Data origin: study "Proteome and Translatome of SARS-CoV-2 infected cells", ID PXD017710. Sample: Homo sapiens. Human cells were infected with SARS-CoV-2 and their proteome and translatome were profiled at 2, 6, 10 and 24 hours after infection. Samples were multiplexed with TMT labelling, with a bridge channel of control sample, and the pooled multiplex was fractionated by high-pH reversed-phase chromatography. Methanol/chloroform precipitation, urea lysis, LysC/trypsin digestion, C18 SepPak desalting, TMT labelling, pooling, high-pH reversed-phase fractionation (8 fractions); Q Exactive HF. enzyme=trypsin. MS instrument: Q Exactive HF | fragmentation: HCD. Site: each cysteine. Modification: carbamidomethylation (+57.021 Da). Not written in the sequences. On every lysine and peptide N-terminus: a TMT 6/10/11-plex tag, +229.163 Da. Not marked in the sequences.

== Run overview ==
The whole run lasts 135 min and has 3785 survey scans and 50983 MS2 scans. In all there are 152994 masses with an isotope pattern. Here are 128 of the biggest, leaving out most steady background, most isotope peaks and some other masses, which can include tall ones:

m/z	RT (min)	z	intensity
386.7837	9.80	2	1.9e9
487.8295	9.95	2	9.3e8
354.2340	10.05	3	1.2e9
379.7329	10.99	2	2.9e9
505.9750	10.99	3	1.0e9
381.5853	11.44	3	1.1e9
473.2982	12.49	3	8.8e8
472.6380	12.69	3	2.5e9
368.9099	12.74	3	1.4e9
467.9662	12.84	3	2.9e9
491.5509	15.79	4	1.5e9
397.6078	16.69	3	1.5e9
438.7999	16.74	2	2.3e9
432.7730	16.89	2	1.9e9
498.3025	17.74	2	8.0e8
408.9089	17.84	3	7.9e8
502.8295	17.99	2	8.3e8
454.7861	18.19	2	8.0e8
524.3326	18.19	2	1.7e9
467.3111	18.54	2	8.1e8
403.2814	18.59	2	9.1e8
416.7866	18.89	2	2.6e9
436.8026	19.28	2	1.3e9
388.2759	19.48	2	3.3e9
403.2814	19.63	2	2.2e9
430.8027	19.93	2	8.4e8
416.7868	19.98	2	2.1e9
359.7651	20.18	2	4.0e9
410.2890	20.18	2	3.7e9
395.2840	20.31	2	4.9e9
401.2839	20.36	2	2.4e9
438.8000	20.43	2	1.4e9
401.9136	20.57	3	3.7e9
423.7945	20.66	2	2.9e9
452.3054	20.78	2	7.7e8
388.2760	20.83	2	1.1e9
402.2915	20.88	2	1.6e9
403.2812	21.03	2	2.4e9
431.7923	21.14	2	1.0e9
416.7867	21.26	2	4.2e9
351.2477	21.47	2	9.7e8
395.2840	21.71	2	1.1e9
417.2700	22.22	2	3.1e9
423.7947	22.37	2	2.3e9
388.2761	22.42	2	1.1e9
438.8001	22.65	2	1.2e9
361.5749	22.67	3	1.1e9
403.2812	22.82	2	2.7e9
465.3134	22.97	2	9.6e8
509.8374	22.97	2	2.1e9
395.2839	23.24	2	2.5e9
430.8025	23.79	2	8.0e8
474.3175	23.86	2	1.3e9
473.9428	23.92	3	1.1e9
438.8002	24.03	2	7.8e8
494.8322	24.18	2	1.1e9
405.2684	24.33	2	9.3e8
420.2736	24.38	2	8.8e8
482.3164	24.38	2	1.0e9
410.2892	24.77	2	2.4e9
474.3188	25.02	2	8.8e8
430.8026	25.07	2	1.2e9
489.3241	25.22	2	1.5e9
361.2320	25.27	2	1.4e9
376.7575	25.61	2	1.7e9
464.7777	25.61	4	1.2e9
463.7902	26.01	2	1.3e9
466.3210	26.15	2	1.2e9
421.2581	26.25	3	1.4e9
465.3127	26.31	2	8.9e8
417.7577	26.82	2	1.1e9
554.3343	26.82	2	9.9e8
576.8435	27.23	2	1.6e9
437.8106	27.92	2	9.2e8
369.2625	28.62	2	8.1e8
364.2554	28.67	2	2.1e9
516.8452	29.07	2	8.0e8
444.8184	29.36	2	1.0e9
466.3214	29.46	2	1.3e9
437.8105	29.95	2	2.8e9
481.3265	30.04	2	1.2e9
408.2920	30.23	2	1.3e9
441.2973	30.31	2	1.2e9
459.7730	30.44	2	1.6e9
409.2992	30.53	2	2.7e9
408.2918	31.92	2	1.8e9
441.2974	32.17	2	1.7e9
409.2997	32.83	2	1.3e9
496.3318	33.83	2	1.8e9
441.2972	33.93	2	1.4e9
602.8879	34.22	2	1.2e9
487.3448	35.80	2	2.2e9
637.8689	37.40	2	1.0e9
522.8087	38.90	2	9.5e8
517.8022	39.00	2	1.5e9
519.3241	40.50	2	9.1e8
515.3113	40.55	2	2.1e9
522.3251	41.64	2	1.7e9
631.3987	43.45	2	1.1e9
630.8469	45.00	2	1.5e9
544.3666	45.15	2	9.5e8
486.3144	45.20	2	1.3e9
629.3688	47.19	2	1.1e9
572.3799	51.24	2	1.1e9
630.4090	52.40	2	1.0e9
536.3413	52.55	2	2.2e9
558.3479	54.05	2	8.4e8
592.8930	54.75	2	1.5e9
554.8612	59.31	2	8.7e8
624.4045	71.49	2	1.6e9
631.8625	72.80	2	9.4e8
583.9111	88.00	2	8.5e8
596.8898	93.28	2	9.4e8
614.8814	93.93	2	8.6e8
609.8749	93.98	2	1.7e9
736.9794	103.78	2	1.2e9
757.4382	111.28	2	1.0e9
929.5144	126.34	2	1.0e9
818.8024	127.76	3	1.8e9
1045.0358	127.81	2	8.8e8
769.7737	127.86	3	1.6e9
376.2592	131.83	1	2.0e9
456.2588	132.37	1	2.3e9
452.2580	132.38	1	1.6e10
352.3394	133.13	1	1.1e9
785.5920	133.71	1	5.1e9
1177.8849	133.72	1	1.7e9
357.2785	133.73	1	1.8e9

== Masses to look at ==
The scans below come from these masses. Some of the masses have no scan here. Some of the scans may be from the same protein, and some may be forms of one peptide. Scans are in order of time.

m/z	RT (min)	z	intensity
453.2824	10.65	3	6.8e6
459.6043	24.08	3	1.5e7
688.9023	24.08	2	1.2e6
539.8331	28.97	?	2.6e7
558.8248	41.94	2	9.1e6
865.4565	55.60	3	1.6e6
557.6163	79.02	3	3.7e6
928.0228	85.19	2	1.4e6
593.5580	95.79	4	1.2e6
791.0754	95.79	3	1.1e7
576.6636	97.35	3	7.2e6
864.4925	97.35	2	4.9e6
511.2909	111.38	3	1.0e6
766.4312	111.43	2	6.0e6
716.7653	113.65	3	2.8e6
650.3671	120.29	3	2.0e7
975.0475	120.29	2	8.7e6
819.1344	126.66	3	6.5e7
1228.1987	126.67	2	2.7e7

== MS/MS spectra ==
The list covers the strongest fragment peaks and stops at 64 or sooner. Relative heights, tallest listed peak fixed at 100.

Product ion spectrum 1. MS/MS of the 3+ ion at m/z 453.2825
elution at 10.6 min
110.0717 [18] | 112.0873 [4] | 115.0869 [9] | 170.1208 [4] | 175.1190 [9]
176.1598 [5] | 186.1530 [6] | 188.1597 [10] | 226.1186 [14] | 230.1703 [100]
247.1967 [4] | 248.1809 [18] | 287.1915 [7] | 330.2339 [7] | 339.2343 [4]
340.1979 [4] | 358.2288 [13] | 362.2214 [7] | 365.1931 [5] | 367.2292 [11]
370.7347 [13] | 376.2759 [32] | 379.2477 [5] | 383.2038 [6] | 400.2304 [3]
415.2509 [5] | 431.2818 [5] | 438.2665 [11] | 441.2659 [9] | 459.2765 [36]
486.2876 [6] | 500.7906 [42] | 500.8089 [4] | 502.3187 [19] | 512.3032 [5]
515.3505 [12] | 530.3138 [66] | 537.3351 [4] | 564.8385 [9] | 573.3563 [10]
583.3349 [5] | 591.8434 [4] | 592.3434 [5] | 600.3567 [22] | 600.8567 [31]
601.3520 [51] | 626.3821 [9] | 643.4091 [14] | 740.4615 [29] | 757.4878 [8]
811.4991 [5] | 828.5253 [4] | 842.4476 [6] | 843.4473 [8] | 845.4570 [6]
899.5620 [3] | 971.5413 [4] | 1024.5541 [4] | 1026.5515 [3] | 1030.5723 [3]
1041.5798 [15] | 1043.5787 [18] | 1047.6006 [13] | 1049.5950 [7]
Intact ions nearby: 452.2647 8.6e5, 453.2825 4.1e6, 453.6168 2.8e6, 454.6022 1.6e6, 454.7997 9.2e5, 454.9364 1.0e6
Interpretation: GATAAPQRK (near certain, 99%)
Protein: WW domain-binding protein 11 (WBP11, Q9Y2W2)
Peaks accounted for: y1 = 376.2759, y4 = 757.4878, y4 2+ = 379.2477, y5 = 828.5253, y6 = 899.5620, y7 2+ = 500.8089, b1 = 287.1915, b2 = 358.2288, b3 = 459.2765, b4 = 530.3138, b5 = 601.3520, y2-NH3 = 515.3505, y3-NH3 = 643.4091, y4-NH3 = 740.4615, y4-NH3 2+ = 370.7347, y5-NH3 = 811.4991, b3-H2O = 441.2659, b4-H2O = 512.3032, b5-H2O = 583.3349, a2 = 330.2339, a3 = 431.2818, a4 = 502.3187, a5 = 573.3563, R-NH3 immonium = 112.0873, whole tag = 230.1703

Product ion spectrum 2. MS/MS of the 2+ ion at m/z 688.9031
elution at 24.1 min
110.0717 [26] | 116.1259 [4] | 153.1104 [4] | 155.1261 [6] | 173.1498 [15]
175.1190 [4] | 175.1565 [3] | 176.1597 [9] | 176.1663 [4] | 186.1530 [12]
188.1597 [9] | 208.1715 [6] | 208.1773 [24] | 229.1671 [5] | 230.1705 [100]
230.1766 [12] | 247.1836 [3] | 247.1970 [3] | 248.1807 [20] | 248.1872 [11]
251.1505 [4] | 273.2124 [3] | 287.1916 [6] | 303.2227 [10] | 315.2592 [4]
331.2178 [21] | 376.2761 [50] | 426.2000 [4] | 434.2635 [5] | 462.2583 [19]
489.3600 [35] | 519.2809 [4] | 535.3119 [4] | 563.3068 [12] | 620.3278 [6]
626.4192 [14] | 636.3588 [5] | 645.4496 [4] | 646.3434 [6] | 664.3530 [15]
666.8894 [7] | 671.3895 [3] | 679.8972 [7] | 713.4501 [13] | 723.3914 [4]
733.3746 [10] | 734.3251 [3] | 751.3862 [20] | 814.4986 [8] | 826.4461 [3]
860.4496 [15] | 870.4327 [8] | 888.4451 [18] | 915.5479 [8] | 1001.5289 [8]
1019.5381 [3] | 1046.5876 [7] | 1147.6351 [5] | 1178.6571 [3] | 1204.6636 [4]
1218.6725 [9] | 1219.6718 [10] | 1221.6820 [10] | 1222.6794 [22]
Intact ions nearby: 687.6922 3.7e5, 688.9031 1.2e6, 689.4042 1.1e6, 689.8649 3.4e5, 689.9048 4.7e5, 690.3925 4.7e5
Interpretation: TMTTSHLK (near certain, 99%)
Protein: Dr1-associated corepressor (DRAP1, Q14919)
Peaks accounted for: y1 = 376.2761, y2 = 489.3600, y3 = 626.4192, y4 = 713.4501, y5 = 814.4986, y6 = 915.5479, y7 = 1046.5876, b1 = 331.2178, b2 = 462.2583, b3 = 563.3068, b4 = 664.3530, b5 = 751.3862, b6 = 888.4451, b7 = 1001.5289, b4-H2O = 646.3434, b5-H2O = 733.3746, b6-H2O = 870.4327, a1 = 303.2227, a2 = 434.2635, a3 = 535.3119, a4 = 636.3588, a5 = 723.3914, a6 = 860.4496, precursor-H2O 2+ = 679.8972, int HL = 251.1505, H immonium = 110.0717, whole tag = 230.1705

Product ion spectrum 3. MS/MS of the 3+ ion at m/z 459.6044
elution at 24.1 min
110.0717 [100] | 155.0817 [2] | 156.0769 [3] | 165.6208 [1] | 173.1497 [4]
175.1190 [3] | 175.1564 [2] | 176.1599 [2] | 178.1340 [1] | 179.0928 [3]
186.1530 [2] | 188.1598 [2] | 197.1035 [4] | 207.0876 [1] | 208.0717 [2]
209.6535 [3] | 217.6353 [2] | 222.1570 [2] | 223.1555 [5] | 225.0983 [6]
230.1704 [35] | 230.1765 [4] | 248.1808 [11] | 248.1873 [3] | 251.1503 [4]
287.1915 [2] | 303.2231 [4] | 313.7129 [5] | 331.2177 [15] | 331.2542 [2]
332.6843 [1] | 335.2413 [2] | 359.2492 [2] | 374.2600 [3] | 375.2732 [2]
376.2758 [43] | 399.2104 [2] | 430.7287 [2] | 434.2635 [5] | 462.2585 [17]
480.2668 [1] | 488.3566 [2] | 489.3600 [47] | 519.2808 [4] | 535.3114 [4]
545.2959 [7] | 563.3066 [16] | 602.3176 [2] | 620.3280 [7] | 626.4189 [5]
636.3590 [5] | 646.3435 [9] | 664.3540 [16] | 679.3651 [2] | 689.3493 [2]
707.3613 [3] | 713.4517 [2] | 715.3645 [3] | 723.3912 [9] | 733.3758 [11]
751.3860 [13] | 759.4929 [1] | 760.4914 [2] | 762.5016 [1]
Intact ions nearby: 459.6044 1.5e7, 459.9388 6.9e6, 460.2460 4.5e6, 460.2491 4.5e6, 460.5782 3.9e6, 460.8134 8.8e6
Same neutral mass as scan 2, at another charge and at about the same time. Recurring here: that scan's b2, b3, b4, b5, y1, y2, y3 and y4.
Interpretation: TMTTSHLK (near certain, 99%)
Protein: Dr1-associated corepressor (DRAP1, Q14919)
Peaks accounted for: y1 = 376.2758, y2 = 489.3600, y3 = 626.4189, y3 2+ = 313.7129, y4 = 713.4517, b1 = 331.2177, b2 = 462.2585, b3 = 563.3066, b4 = 664.3540, b5 = 751.3860, y1-NH3 = 359.2492, b3-H2O = 545.2959, b4-H2O = 646.3435, b5-H2O = 733.3758, a1 = 303.2231, a2 = 434.2635, a3 = 535.3114, a4 = 636.3590, a5 = 723.3912, int SH-CO = 197.1035, int SH-H2O = 207.0876, int HL-CO = 223.1555, int SH = 225.0983, int HL = 251.1503, H immonium = 110.0717, whole tag = 230.1704

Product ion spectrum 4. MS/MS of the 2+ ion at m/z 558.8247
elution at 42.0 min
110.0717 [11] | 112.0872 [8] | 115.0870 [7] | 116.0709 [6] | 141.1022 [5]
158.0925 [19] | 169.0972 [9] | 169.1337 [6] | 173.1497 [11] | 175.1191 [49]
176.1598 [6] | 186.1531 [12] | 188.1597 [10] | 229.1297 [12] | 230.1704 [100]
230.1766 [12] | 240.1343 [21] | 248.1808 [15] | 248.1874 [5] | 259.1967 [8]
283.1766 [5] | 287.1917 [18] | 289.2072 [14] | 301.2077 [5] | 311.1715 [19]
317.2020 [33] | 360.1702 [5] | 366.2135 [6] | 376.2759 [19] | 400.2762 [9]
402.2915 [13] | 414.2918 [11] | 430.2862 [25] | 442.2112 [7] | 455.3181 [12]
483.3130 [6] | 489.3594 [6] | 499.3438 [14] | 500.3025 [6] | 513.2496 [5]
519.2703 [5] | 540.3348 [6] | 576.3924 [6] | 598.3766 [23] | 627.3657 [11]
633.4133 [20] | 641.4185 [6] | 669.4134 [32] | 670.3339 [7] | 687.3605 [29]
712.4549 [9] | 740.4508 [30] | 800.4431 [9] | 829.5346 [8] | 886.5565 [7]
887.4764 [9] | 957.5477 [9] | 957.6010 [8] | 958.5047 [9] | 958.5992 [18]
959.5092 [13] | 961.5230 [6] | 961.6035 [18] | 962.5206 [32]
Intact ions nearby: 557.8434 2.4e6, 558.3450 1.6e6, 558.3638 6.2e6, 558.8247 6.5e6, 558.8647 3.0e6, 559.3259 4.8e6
Interpretation: SLPAAAMAR (near certain, 99%)
Protein: Isoform 4 of Splicing factor 1 (SF1, Q15637-4) (or a close relative)
Peaks accounted for: y1 = 175.1191, y5 = 519.2703, y7 = 687.3605, y8 = 800.4431, b1 = 317.2020, b2 = 430.2862, b4 = 598.3766, b5 = 669.4134, b6 = 740.4508, y1-NH3 = 158.0925, y2-NH3 = 229.1297, y3-NH3 = 360.1702, y7-NH3 = 670.3339, a1 = 289.2072, a2 = 402.2915, a3 = 499.3438, a5 = 641.4185, a6 = 712.4549, int PAA = 240.1343, int PAAA = 311.1715, int PAAAM = 442.2112, int PAAAMA = 513.2496, R-NH3 immonium = 112.0872, whole tag = 230.1704
Another precursor seems to contribute: GPVGSLK (2+, m/z 558.36): y1 = 376.2759, b3 = 483.3130, y2 = 489.3594, b4 = 540.3348, y3 = 576.3924, b5 = 627.3657, y4 = 633.4133, y6 = 829.5346

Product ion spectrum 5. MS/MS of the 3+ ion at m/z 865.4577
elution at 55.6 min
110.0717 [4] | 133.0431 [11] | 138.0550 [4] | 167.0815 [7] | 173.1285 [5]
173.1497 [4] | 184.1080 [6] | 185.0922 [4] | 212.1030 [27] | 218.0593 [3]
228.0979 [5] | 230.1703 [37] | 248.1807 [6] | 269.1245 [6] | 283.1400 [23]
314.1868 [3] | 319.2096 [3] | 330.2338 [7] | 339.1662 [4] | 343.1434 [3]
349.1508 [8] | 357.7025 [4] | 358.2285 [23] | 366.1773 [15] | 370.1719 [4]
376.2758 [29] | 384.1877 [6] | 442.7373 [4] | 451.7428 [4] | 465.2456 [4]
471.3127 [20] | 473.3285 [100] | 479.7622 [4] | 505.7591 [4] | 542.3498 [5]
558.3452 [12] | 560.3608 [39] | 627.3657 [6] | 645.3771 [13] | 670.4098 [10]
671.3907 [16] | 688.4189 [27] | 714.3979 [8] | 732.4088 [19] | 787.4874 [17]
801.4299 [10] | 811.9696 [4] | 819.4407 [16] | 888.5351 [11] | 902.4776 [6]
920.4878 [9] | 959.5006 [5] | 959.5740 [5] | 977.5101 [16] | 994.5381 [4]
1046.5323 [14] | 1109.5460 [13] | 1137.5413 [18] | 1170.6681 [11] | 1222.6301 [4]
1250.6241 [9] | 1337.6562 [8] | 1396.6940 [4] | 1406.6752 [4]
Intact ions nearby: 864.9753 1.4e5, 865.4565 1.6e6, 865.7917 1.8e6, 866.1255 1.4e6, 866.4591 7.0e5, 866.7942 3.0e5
Interpretation: QISSSSTGCLSSPNATVQSPK (near certain, 99%)
Protein: Influenza virus NS1A-binding protein (IVNS1ABP, Q9Y6Y0)
Peaks accounted for: y1 = 376.2758, y2 = 473.3285, y3 = 560.3608, y4 = 688.4189, y5 = 787.4874, y6 = 888.5351, y7 = 959.5740, y9 = 1170.6681, b1 = 358.2285, b2 = 471.3127, b3 = 558.3452, b4 = 645.3771, b5 = 732.4088, b6 = 819.4407, b7 = 920.4878, b8 = 977.5101, b9 = 1137.5413, b10 = 1250.6241, b11 = 1337.6562, y3-H2O = 542.3498, y4-H2O = 670.4098, y4-NH3 = 671.3907, b4-H2O = 627.3657, b5-H2O = 714.3979, b6-H2O = 801.4299, b7-H2O = 902.4776, b8-H2O = 959.5006, b12-H2O = 1406.6752, a1 = 330.2338, a9 = 1109.5460, a10 = 1222.6301, int SP-H2O = 167.0815, int PN-CO = 184.1080, int SP = 185.0922, int PN = 212.1030, int GC = 218.0593, int PNA = 283.1400, int SPNA = 370.1719, int PNAT = 384.1877, C(cam) immonium = 133.0431, whole tag = 230.1703

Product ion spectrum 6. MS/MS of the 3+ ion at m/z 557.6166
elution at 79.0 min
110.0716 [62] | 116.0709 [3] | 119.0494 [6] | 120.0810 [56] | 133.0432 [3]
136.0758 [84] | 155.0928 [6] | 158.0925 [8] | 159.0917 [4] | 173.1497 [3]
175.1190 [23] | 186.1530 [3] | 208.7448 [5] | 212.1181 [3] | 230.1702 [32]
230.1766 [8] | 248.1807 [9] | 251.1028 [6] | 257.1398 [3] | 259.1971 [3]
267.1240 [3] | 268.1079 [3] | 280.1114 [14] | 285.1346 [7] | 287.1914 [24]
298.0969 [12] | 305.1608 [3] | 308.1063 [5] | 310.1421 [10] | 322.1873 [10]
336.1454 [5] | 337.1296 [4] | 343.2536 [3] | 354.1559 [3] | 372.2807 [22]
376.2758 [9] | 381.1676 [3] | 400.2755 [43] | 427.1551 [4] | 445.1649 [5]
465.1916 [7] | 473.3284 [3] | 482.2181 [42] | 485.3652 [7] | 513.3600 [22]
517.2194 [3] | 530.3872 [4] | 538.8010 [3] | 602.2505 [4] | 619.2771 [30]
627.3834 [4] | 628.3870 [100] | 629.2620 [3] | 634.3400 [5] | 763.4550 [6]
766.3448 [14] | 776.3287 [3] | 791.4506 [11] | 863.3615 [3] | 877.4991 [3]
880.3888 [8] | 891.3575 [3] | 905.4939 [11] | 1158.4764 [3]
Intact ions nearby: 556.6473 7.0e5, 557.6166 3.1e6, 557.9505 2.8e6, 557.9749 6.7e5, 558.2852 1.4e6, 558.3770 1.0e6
Interpretation: GLIDYNFHCFR (near certain, 99%)
Protein: Ras-related GTP-binding protein C (RRAGC, Q9HB90) (or a close relative)
Peaks accounted for: y1 = 175.1190, y2 = 322.1873, y3 = 482.2181, y4 = 619.2771, y4 2+ = 310.1421, y5 = 766.3448, y6 = 880.3888, y8 = 1158.4764, b1 = 287.1914, b2 = 400.2755, b3 = 513.3600, b4 = 628.3870, b5 = 791.4506, b6 = 905.4939, y1-NH3 = 158.0925, y2-NH3 = 305.1608, y3-NH3 = 465.1916, y4-NH3 = 602.2505, y6-NH3 = 863.3615, a1 = 259.1971, a2 = 372.2807, a3 = 485.3652, a5 = 763.4550, a6 = 877.4991, int FH-CO = 257.1398, int CF-CO = 280.1114, int FH = 285.1346, int HC = 298.0969, int CF = 308.1063, int FHC = 445.1649, H immonium = 110.0716, F immonium = 120.0810, C(cam) immonium = 133.0432, Y immonium = 136.0758, whole tag = 230.1702

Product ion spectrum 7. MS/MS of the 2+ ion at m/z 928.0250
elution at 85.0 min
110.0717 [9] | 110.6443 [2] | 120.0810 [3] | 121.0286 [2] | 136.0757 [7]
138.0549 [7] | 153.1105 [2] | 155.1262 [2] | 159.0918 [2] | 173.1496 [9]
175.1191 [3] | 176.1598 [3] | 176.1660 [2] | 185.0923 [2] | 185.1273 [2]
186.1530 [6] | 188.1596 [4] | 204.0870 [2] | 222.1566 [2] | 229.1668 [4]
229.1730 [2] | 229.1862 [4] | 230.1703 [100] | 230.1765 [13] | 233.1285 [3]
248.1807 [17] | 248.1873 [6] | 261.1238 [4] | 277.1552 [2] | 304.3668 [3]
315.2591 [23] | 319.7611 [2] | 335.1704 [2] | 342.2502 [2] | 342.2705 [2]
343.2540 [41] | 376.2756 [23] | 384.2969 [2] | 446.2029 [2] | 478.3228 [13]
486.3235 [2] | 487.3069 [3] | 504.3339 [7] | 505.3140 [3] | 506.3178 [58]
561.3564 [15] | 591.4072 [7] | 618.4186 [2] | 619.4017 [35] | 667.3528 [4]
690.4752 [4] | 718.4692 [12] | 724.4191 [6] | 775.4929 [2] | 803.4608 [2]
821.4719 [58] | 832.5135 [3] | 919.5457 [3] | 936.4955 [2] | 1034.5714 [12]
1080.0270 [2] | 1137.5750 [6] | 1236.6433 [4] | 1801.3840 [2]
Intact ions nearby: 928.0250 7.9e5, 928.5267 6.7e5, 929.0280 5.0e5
Interpretation: LYIVGGSDPYGQK (near certain, 99%)
Protein: Influenza virus NS1A-binding protein (IVNS1ABP, Q9Y6Y0)
Peaks accounted for: y1 = 376.2756, y2 = 504.3339, y3 = 561.3564, y4 = 724.4191, y5 = 821.4719, y6 = 936.4955, y9 = 1137.5750, y10 = 1236.6433, b1 = 343.2540, b2 = 506.3178, b3 = 619.4017, b4 = 718.4692, b5 = 775.4929, b6 = 832.5135, b7 = 919.5457, b8 = 1034.5714, y2-H2O = 486.3235, y2-NH3 = 487.3069, a1 = 315.2591, a2 = 478.3228, a3 = 591.4072, a4 = 690.4752, int PY-CO = 233.1285, int PY = 261.1238, int YI = 277.1552, int PYGQ = 446.2029, Y immonium = 136.0757, whole tag = 230.1703

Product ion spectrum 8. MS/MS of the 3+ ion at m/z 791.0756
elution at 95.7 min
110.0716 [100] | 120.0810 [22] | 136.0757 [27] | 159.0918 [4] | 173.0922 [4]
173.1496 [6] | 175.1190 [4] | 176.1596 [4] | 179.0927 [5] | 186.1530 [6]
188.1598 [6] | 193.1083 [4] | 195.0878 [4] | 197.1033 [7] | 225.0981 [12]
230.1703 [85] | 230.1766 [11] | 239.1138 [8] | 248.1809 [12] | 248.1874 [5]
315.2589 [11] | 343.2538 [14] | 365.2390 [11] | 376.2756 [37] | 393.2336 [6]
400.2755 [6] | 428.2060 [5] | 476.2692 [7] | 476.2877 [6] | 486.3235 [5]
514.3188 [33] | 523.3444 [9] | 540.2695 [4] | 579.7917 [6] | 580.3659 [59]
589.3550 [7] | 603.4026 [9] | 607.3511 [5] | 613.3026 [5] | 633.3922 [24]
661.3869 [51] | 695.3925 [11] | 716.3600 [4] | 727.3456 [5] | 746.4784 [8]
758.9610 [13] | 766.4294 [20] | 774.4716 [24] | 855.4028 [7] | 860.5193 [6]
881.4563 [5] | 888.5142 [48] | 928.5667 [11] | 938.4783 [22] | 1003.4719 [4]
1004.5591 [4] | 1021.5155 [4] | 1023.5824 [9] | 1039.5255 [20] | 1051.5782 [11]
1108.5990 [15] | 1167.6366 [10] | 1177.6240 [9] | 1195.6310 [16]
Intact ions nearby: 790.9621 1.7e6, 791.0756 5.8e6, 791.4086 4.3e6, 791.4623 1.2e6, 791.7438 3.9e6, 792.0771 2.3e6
Interpretation: IGNFLNYGSHTGDADGFK (near certain, 99%)
Protein: Inverted formin-2 (INF2, Q27J81)
Peaks accounted for: y1 = 376.2756, y2 = 523.3444, y3 = 580.3659, y4 = 695.3925, y5 = 766.4294, y6 = 881.4563, y7 = 938.4783, y8 = 1039.5255, b1 = 343.2538, b2 = 400.2755, b3 = 514.3188, b4 = 661.3869, b5 = 774.4716, b6 = 888.5142, b7 = 1051.5782, b8 = 1108.5990, b9 = 1195.6310, y8-H2O = 1021.5155, y9-H2O 2+ = 579.7917, b9-H2O = 1177.6240, a1 = 315.2589, a3 = 486.3235, a4 = 633.3922, a5 = 746.4784, a6 = 860.5193, a7 = 1023.5824, a9 = 1167.6366, int SH-CO = 197.1033, int SH = 225.0981, int HT = 239.1138, H immonium = 110.0716, F immonium = 120.0810, Y immonium = 136.0757, whole tag = 230.1703

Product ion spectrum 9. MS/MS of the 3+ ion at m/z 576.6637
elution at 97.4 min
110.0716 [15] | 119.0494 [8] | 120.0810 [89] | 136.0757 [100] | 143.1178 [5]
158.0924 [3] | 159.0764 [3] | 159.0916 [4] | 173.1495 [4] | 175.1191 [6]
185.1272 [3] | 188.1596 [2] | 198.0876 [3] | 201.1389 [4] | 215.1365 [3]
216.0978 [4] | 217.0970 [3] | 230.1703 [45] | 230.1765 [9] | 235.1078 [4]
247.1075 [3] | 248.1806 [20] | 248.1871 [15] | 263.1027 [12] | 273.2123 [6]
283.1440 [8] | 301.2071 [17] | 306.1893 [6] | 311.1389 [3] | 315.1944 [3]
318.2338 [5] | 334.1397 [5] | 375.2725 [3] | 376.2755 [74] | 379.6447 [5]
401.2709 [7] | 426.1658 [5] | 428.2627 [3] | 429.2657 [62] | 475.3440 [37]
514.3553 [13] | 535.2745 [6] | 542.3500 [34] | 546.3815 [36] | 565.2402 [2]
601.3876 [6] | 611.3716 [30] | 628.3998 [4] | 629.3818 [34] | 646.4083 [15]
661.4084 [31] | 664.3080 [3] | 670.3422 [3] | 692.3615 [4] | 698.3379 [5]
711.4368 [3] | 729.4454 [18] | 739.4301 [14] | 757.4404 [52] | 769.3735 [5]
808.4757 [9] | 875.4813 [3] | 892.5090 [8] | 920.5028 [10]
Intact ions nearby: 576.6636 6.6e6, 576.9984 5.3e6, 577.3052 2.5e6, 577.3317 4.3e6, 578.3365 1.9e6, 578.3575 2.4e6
Interpretation: AQLSQYFDAVK (near certain, 99%)
Protein: WW domain-binding protein 11 (WBP11, Q9Y2W2)
Peaks accounted for: y1 = 376.2755, y2 = 475.3440, y3 = 546.3815, y4 = 661.4084, y5 = 808.4757, b1 = 301.2071, b2 = 429.2657, b3 = 542.3500, b4 = 629.3818, b5 = 757.4404, b6 = 920.5028, b4-H2O = 611.3716, b5-H2O = 739.4301, a1 = 273.2123, a2 = 401.2709, a3 = 514.3553, a4 = 601.3876, a5 = 729.4454, a6 = 892.5090, int SQ-H2O = 198.0876, int SQ = 216.0978, int FD-CO = 235.1078, int FD = 263.1027, int YF-CO = 283.1440, int YF = 311.1389, int FDA = 334.1397, int YFD = 426.1658, F immonium = 120.0810, Y immonium = 136.0757, whole tag = 230.1703

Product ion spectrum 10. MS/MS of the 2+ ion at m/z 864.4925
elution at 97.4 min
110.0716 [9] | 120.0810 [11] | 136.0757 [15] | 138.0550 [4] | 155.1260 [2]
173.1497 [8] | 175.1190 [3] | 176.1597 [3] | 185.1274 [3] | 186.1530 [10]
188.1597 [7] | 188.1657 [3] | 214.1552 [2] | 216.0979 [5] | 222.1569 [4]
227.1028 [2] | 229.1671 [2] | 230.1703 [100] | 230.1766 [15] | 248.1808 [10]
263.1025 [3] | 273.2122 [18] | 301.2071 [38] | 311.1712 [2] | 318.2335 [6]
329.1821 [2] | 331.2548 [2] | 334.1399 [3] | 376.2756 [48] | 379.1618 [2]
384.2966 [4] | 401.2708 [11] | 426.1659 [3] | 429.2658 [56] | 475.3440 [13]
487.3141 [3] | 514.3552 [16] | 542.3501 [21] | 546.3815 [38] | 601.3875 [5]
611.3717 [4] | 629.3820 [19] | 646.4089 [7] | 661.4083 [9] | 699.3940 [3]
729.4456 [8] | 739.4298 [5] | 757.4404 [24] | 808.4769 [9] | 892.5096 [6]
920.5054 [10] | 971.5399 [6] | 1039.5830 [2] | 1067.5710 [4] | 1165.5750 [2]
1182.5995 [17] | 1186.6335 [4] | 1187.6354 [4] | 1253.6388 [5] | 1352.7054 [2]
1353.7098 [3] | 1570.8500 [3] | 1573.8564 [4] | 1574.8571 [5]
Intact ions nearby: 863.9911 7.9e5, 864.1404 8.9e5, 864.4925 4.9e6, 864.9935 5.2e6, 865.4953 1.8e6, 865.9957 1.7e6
The same neutral mass as scan 9, at another charge and at about the same time. Recurring here: scan 9's b4, b5, b6, y1, y2, y3, y4 and y5.
Interpretation: AQLSQYFDAVK (near certain, 99%)
Protein: WW domain-binding protein 11 (WBP11, Q9Y2W2)
Peaks accounted for: y1 = 376.2756, y2 = 475.3440, y3 = 546.3815, y4 = 661.4083, y5 = 808.4769, y6 = 971.5399, y8 = 1186.6335, b1 = 301.2071, b2 = 429.2658, b3 = 542.3501, b4 = 629.3820, b5 = 757.4404, b6 = 920.5054, b7 = 1067.5710, b8 = 1182.5995, b9 = 1253.6388, b10 = 1352.7054, b4-H2O = 611.3717, b5-H2O = 739.4298, b8-NH3 = 1165.5750, a1 = 273.2122, a2 = 401.2708, a3 = 514.3552, a4 = 601.3875, a5 = 729.4456, a6 = 892.5096, a7 = 1039.5830, int SQ = 216.0979, int FD = 263.1025, int QLS-H2O = 311.1712, int QLS = 329.1821, int FDA = 334.1399, int SQY = 379.1618, int YFD = 426.1659, F immonium = 120.0810, Y immonium = 136.0757, whole tag = 230.1703, y8 iso1 = 1187.6354, b10 iso1 = 1353.7098

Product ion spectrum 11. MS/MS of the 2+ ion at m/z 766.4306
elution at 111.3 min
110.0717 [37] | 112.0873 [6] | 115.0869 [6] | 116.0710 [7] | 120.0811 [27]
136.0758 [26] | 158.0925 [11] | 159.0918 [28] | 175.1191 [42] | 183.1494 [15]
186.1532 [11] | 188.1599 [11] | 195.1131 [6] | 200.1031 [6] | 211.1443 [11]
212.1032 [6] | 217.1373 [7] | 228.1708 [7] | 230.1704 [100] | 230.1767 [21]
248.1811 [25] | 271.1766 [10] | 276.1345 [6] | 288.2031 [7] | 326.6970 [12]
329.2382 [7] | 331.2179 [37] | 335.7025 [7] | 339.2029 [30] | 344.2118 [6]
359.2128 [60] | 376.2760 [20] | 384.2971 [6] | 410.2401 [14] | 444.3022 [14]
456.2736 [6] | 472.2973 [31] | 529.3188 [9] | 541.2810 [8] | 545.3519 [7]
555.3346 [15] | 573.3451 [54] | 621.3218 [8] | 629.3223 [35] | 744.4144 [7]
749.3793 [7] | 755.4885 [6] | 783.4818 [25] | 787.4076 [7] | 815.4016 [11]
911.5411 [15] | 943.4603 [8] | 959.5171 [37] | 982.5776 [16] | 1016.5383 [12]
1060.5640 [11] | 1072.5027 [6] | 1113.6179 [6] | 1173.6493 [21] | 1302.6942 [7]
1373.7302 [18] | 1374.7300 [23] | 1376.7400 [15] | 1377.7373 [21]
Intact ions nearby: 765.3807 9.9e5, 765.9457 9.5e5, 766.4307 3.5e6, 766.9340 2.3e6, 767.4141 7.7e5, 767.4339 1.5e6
Interpretation: ELTPLQAMMLR (near certain, 99%)
Protein: WW domain-binding protein 11 (WBP11, Q9Y2W2)
Peaks accounted for: y1 = 175.1191, y2 = 288.2031, y5 = 621.3218, y6 = 749.3793, y8 = 959.5171, y9 = 1060.5640, y10 = 1173.6493, b1 = 359.2128, b2 = 472.2973, b3 = 573.3451, b5 = 783.4818, b6 = 911.5411, b7 = 982.5776, b8 = 1113.6179, y1-NH3 = 158.0925, y2-NH3 = 271.1766, b3-H2O = 555.3346, a1 = 331.2179, a2 = 444.3022, a3 = 545.3519, a5 = 755.4885, int PLQ = 339.2029, int PLQA = 410.2401, int PLQAM = 541.2810, R-NH3 immonium = 112.0873, whole tag = 230.1704

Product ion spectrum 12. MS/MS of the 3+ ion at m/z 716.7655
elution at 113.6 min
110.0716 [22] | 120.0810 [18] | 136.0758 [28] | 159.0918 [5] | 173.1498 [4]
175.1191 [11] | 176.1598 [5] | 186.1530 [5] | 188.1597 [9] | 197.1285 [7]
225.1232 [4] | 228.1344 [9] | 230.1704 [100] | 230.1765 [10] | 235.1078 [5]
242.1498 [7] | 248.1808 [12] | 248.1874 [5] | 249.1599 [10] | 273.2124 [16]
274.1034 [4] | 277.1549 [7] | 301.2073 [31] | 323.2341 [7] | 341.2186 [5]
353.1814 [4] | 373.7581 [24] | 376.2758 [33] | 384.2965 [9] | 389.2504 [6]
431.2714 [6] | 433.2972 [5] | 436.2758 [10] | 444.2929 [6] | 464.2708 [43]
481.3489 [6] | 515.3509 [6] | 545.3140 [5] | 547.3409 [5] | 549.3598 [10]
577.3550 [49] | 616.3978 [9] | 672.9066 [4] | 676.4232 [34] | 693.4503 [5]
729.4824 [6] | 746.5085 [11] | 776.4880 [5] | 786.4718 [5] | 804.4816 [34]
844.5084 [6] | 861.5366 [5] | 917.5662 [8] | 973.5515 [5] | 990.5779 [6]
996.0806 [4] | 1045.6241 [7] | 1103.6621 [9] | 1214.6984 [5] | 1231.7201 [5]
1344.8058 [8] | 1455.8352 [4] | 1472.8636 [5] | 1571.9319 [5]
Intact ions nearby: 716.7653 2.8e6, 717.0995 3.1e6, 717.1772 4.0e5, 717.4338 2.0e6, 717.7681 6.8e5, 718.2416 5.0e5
Interpretation: AYIVQLQIEDLTRK (near certain, 99%)
Protein: Isoform 4 of Splicing factor 1 (SF1, Q15637-4) (or a close relative)
Peaks accounted for: y1 = 376.2758, y4 = 746.5085, y4 2+ = 373.7581, y5 = 861.5366, y5 2+ = 431.2714, y6 = 990.5779, y7 = 1103.6621, y8 = 1231.7201, y9 = 1344.8058, y9 2+ = 672.9066, y10 = 1472.8636, y11 = 1571.9319, y11 2+ = 786.4718, b1 = 301.2073, b2 = 464.2708, b3 = 577.3550, b4 = 676.4232, b5 = 804.4816, b6 = 917.5662, b7 = 1045.6241, y2-NH3 = 515.3509, y3-NH3 = 616.3978, y4-NH3 = 729.4824, y5-NH3 = 844.5084, y6-NH3 = 973.5515, y8-NH3 = 1214.6984, y10-NH3 = 1455.8352, a1 = 273.2124, a2 = 436.2758, a3 = 549.3598, a5 = 776.4880, int VQ = 228.1344, int QL = 242.1498, int YI-CO = 249.1599, int YI = 277.1549, int IVQ = 341.2186, Y immonium = 136.0758, whole tag = 230.1704

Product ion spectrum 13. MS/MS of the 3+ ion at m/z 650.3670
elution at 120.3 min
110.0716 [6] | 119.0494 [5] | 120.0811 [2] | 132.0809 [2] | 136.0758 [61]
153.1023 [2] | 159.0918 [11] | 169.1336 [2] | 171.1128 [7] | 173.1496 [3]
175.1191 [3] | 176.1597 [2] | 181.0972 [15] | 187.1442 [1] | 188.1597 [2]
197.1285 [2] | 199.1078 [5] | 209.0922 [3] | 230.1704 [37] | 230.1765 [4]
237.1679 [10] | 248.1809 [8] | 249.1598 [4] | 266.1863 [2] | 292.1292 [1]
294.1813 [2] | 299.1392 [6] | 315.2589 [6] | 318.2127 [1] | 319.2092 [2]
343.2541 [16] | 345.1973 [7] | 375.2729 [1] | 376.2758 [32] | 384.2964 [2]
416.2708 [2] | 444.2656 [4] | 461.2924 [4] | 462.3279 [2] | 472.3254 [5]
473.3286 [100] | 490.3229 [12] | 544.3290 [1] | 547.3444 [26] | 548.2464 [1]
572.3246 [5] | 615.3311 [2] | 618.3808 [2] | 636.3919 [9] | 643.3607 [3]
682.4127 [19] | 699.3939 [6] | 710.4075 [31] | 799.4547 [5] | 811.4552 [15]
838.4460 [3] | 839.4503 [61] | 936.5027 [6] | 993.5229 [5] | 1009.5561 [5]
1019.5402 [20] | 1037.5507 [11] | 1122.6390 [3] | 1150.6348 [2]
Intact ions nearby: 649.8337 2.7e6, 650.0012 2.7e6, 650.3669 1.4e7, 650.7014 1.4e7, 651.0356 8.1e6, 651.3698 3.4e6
Interpretation: LFGYEPTIYYPK (near certain, 99%)
Protein: NAD(P)H-hydrate epimerase (NAXE, Q8NCW5)
Peaks accounted for: y1 = 376.2758, y2 = 473.3286, y2 2+ = 237.1679, y3 = 636.3919, y4 = 799.4547, b1 = 343.2541, b2 = 490.3229, b3 = 547.3444, b4 = 710.4075, b5 = 839.4503, b6 = 936.5027, b7 = 1037.5507, b8 = 1150.6348, y3-H2O = 618.3808, b7-H2O = 1019.5402, a1 = 315.2589, a2 = 462.3279, a4 = 682.4127, a5 = 811.4552, a7 = 1009.5561, a8 = 1122.6390, int PT-CO = 171.1128, int PT-H2O = 181.0972, int PT = 199.1078, F immonium = 120.0811, Y immonium = 136.0758, whole tag = 230.1704

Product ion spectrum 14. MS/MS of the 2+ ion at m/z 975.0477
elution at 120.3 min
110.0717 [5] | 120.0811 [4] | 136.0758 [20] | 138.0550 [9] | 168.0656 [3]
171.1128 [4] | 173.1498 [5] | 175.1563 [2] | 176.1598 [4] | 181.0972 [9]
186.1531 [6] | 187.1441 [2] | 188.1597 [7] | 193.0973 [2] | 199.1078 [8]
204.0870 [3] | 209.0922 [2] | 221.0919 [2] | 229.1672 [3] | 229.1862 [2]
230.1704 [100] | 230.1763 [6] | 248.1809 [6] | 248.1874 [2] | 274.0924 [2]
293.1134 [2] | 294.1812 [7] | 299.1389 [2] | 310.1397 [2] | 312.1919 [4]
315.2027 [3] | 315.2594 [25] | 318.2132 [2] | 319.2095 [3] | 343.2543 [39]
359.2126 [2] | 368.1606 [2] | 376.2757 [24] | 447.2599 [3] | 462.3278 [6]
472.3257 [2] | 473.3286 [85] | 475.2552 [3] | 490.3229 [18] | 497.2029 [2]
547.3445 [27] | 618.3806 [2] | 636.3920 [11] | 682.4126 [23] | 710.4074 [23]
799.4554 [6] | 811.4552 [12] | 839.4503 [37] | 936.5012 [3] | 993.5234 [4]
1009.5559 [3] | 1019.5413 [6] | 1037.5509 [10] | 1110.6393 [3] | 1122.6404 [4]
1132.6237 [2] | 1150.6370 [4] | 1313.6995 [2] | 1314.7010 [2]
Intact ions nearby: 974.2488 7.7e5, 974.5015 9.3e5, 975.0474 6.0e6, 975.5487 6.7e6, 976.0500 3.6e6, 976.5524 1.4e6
Same neutral mass as scan 13, in a different charge state and at about the same time. The peaks in common include that scan's b5, b6, b7, b8, y1, y2, y3 and y4.
Interpretation: LFGYEPTIYYPK (near certain, 99%)
Protein: NAD(P)H-hydrate epimerase (NAXE, Q8NCW5)
Peaks accounted for: y1 = 376.2757, y2 = 473.3286, y3 = 636.3920, y4 = 799.4554, y7 = 1110.6393, b1 = 343.2543, b2 = 490.3229, b3 = 547.3445, b4 = 710.4074, b5 = 839.4503, b6 = 936.5012, b7 = 1037.5509, b8 = 1150.6370, b9 = 1313.6995, y3-H2O = 618.3806, b7-H2O = 1019.5413, b8-H2O = 1132.6237, a1 = 315.2594, a2 = 462.3278, a4 = 682.4126, a5 = 811.4552, a7 = 1009.5559, a8 = 1122.6404, int PT-CO = 171.1128, int PT-H2O = 181.0972, int GY-CO = 193.0973, int PT = 199.1078, int GY = 221.0919, int YE = 293.1134, int PTI-H2O = 294.1812, int PTI = 312.1919, int FGY = 368.1606, int PTIY = 475.2552, int FGYE = 497.2029, F immonium = 120.0811, Y immonium = 136.0758, whole tag = 230.1704, b9 iso1 = 1314.7010

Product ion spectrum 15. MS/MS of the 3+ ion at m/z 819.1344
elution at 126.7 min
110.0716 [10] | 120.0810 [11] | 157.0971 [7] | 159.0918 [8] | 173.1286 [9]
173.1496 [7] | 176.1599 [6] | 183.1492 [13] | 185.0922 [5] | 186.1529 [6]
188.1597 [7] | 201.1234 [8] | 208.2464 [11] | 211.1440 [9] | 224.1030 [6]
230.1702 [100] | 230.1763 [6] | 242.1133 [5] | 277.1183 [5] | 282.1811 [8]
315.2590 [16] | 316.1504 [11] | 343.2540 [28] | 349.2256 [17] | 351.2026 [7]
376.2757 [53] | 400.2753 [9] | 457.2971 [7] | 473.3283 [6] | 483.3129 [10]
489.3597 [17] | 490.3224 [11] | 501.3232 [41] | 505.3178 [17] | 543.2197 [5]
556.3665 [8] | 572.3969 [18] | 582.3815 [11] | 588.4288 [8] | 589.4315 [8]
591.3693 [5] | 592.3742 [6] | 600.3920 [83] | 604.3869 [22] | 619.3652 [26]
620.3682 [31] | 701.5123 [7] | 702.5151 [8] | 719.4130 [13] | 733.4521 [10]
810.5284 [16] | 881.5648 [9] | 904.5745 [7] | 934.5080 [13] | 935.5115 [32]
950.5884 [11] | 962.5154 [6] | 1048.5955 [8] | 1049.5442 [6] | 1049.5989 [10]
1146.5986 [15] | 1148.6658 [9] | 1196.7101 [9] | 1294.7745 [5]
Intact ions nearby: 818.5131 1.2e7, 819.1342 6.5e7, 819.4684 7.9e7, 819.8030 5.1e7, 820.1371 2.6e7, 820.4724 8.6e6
Interpretation: GLTVPIASIDIPSGWDVEK (near certain, 98%)
Protein: NAD(P)H-hydrate epimerase (NAXE, Q8NCW5)
Peaks accounted for: y1 = 376.2757, y2 = 505.3178, y3 = 604.3869, y4 = 719.4130, y6 = 962.5154, y7 = 1049.5442, y8 = 1146.5986, b2 = 400.2753, b3 = 501.3232, b4 = 600.3920, b6 = 810.5284, b7 = 881.5648, b10 = 1196.7101, y4-H2O 2+ = 351.2026, b3-H2O = 483.3129, b4-H2O = 582.3815, b8-H2O = 950.5884, a3 = 473.3283, a4 = 572.3969, int PSG-H2O = 224.1030, int PSG = 242.1133, int PIA = 282.1811, int SID = 316.1504, int PSGWD = 543.2197, W immonium = 159.0918, whole tag = 230.1702

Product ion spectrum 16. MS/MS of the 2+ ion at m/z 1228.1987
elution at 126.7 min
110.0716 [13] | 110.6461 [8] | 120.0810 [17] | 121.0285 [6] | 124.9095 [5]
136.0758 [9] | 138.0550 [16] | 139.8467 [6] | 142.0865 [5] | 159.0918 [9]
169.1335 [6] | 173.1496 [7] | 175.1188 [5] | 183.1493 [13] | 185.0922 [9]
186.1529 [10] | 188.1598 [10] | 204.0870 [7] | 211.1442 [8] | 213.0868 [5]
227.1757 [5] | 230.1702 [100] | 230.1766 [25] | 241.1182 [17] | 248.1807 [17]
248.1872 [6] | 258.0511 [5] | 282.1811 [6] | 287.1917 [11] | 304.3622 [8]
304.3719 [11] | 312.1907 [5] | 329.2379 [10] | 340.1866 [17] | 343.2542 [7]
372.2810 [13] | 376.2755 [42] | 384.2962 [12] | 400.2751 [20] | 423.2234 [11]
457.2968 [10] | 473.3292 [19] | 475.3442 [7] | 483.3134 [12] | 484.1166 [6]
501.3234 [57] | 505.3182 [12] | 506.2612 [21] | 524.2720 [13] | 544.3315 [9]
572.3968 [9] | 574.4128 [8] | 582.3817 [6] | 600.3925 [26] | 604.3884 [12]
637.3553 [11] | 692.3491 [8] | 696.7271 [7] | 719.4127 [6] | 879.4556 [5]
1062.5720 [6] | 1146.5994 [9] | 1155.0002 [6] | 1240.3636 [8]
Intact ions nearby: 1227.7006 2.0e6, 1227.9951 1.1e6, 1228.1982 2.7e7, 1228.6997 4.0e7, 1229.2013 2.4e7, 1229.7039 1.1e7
Same neutral mass as scan 15, at another charge and at about the same time. Shared peaks include scan 15's b2, b3, b4, y1, y2, y3, y4 and y8.
Interpretation: GLTVPIASIDIPSGWDVEK (near certain, 99%)
Protein: NAD(P)H-hydrate epimerase (NAXE, Q8NCW5)
Peaks accounted for: y1 = 376.2755, y2 = 505.3182, y3 = 604.3884, y4 = 719.4127, y8 = 1146.5994, b1 = 287.1917, b2 = 400.2751, b3 = 501.3234, b4 = 600.3925, b3-H2O = 483.3134, b4-H2O = 582.3817, a2 = 372.2810, a3 = 473.3292, a4 = 572.3968, int PIA = 282.1811, W immonium = 159.0918, whole tag = 230.1702

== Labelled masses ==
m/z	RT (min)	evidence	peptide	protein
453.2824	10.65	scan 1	GATAAPQRK	WBP11
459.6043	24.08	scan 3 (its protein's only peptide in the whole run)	TMTTSHLK	DRAP1 (rests on one peptide)
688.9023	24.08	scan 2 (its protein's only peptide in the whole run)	TMTTSHLK	DRAP1 (rests on one peptide)
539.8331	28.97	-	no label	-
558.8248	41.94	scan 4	SLPAAAMAR	SF1 (or a close relative)
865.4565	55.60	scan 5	QISSSSTGCLSSPNATVQSPK	IVNS1ABP
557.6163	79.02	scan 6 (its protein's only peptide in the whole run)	GLIDYNFHCFR	RRAGC (or a close relative) (rests on one peptide)
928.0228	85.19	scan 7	LYIVGGSDPYGQK	IVNS1ABP
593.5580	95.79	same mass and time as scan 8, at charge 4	IGNFLNYGSHTGDADGFK	INF2
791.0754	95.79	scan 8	IGNFLNYGSHTGDADGFK	INF2
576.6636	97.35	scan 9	AQLSQYFDAVK	WBP11
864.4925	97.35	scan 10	AQLSQYFDAVK	WBP11
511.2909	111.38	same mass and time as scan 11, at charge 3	ELTPLQAMMLR	WBP11
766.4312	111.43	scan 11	ELTPLQAMMLR	WBP11
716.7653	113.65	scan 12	AYIVQLQIEDLTRK	SF1 (or a close relative)
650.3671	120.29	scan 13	LFGYEPTIYYPK	NAXE
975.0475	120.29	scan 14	LFGYEPTIYYPK	NAXE
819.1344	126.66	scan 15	GLTVPIASIDIPSGWDVEK	NAXE
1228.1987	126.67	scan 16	GLTVPIASIDIPSGWDVEK	NAXE

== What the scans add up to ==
- Scans 1, 9, 10 and 11: 3 peptides of WW domain-binding protein 11 (WBP11, Q9Y2W2). These scans cover residues 119-129, 326-336 and 591-599 of its 641 residues.
- Scans 4 and 12: 2 peptides of Isoform 4 of Splicing factor 1 (SF1, Q15637-4). These scans cover residues 51-64 and 529-537 of its 548 residues. Each could also come from a close relative.
- Scans 5 and 7: 2 peptides of Influenza virus NS1A-binding protein (IVNS1ABP, Q9Y6Y0). These scans cover residues 266-286 and 465-477 of its 642 residues.
- Scans 13, 14, 15 and 16: 2 peptides of NAD(P)H-hydrate epimerase (NAXE, Q8NCW5). These scans cover residues 133-144 and 209-227 of its 288 residues.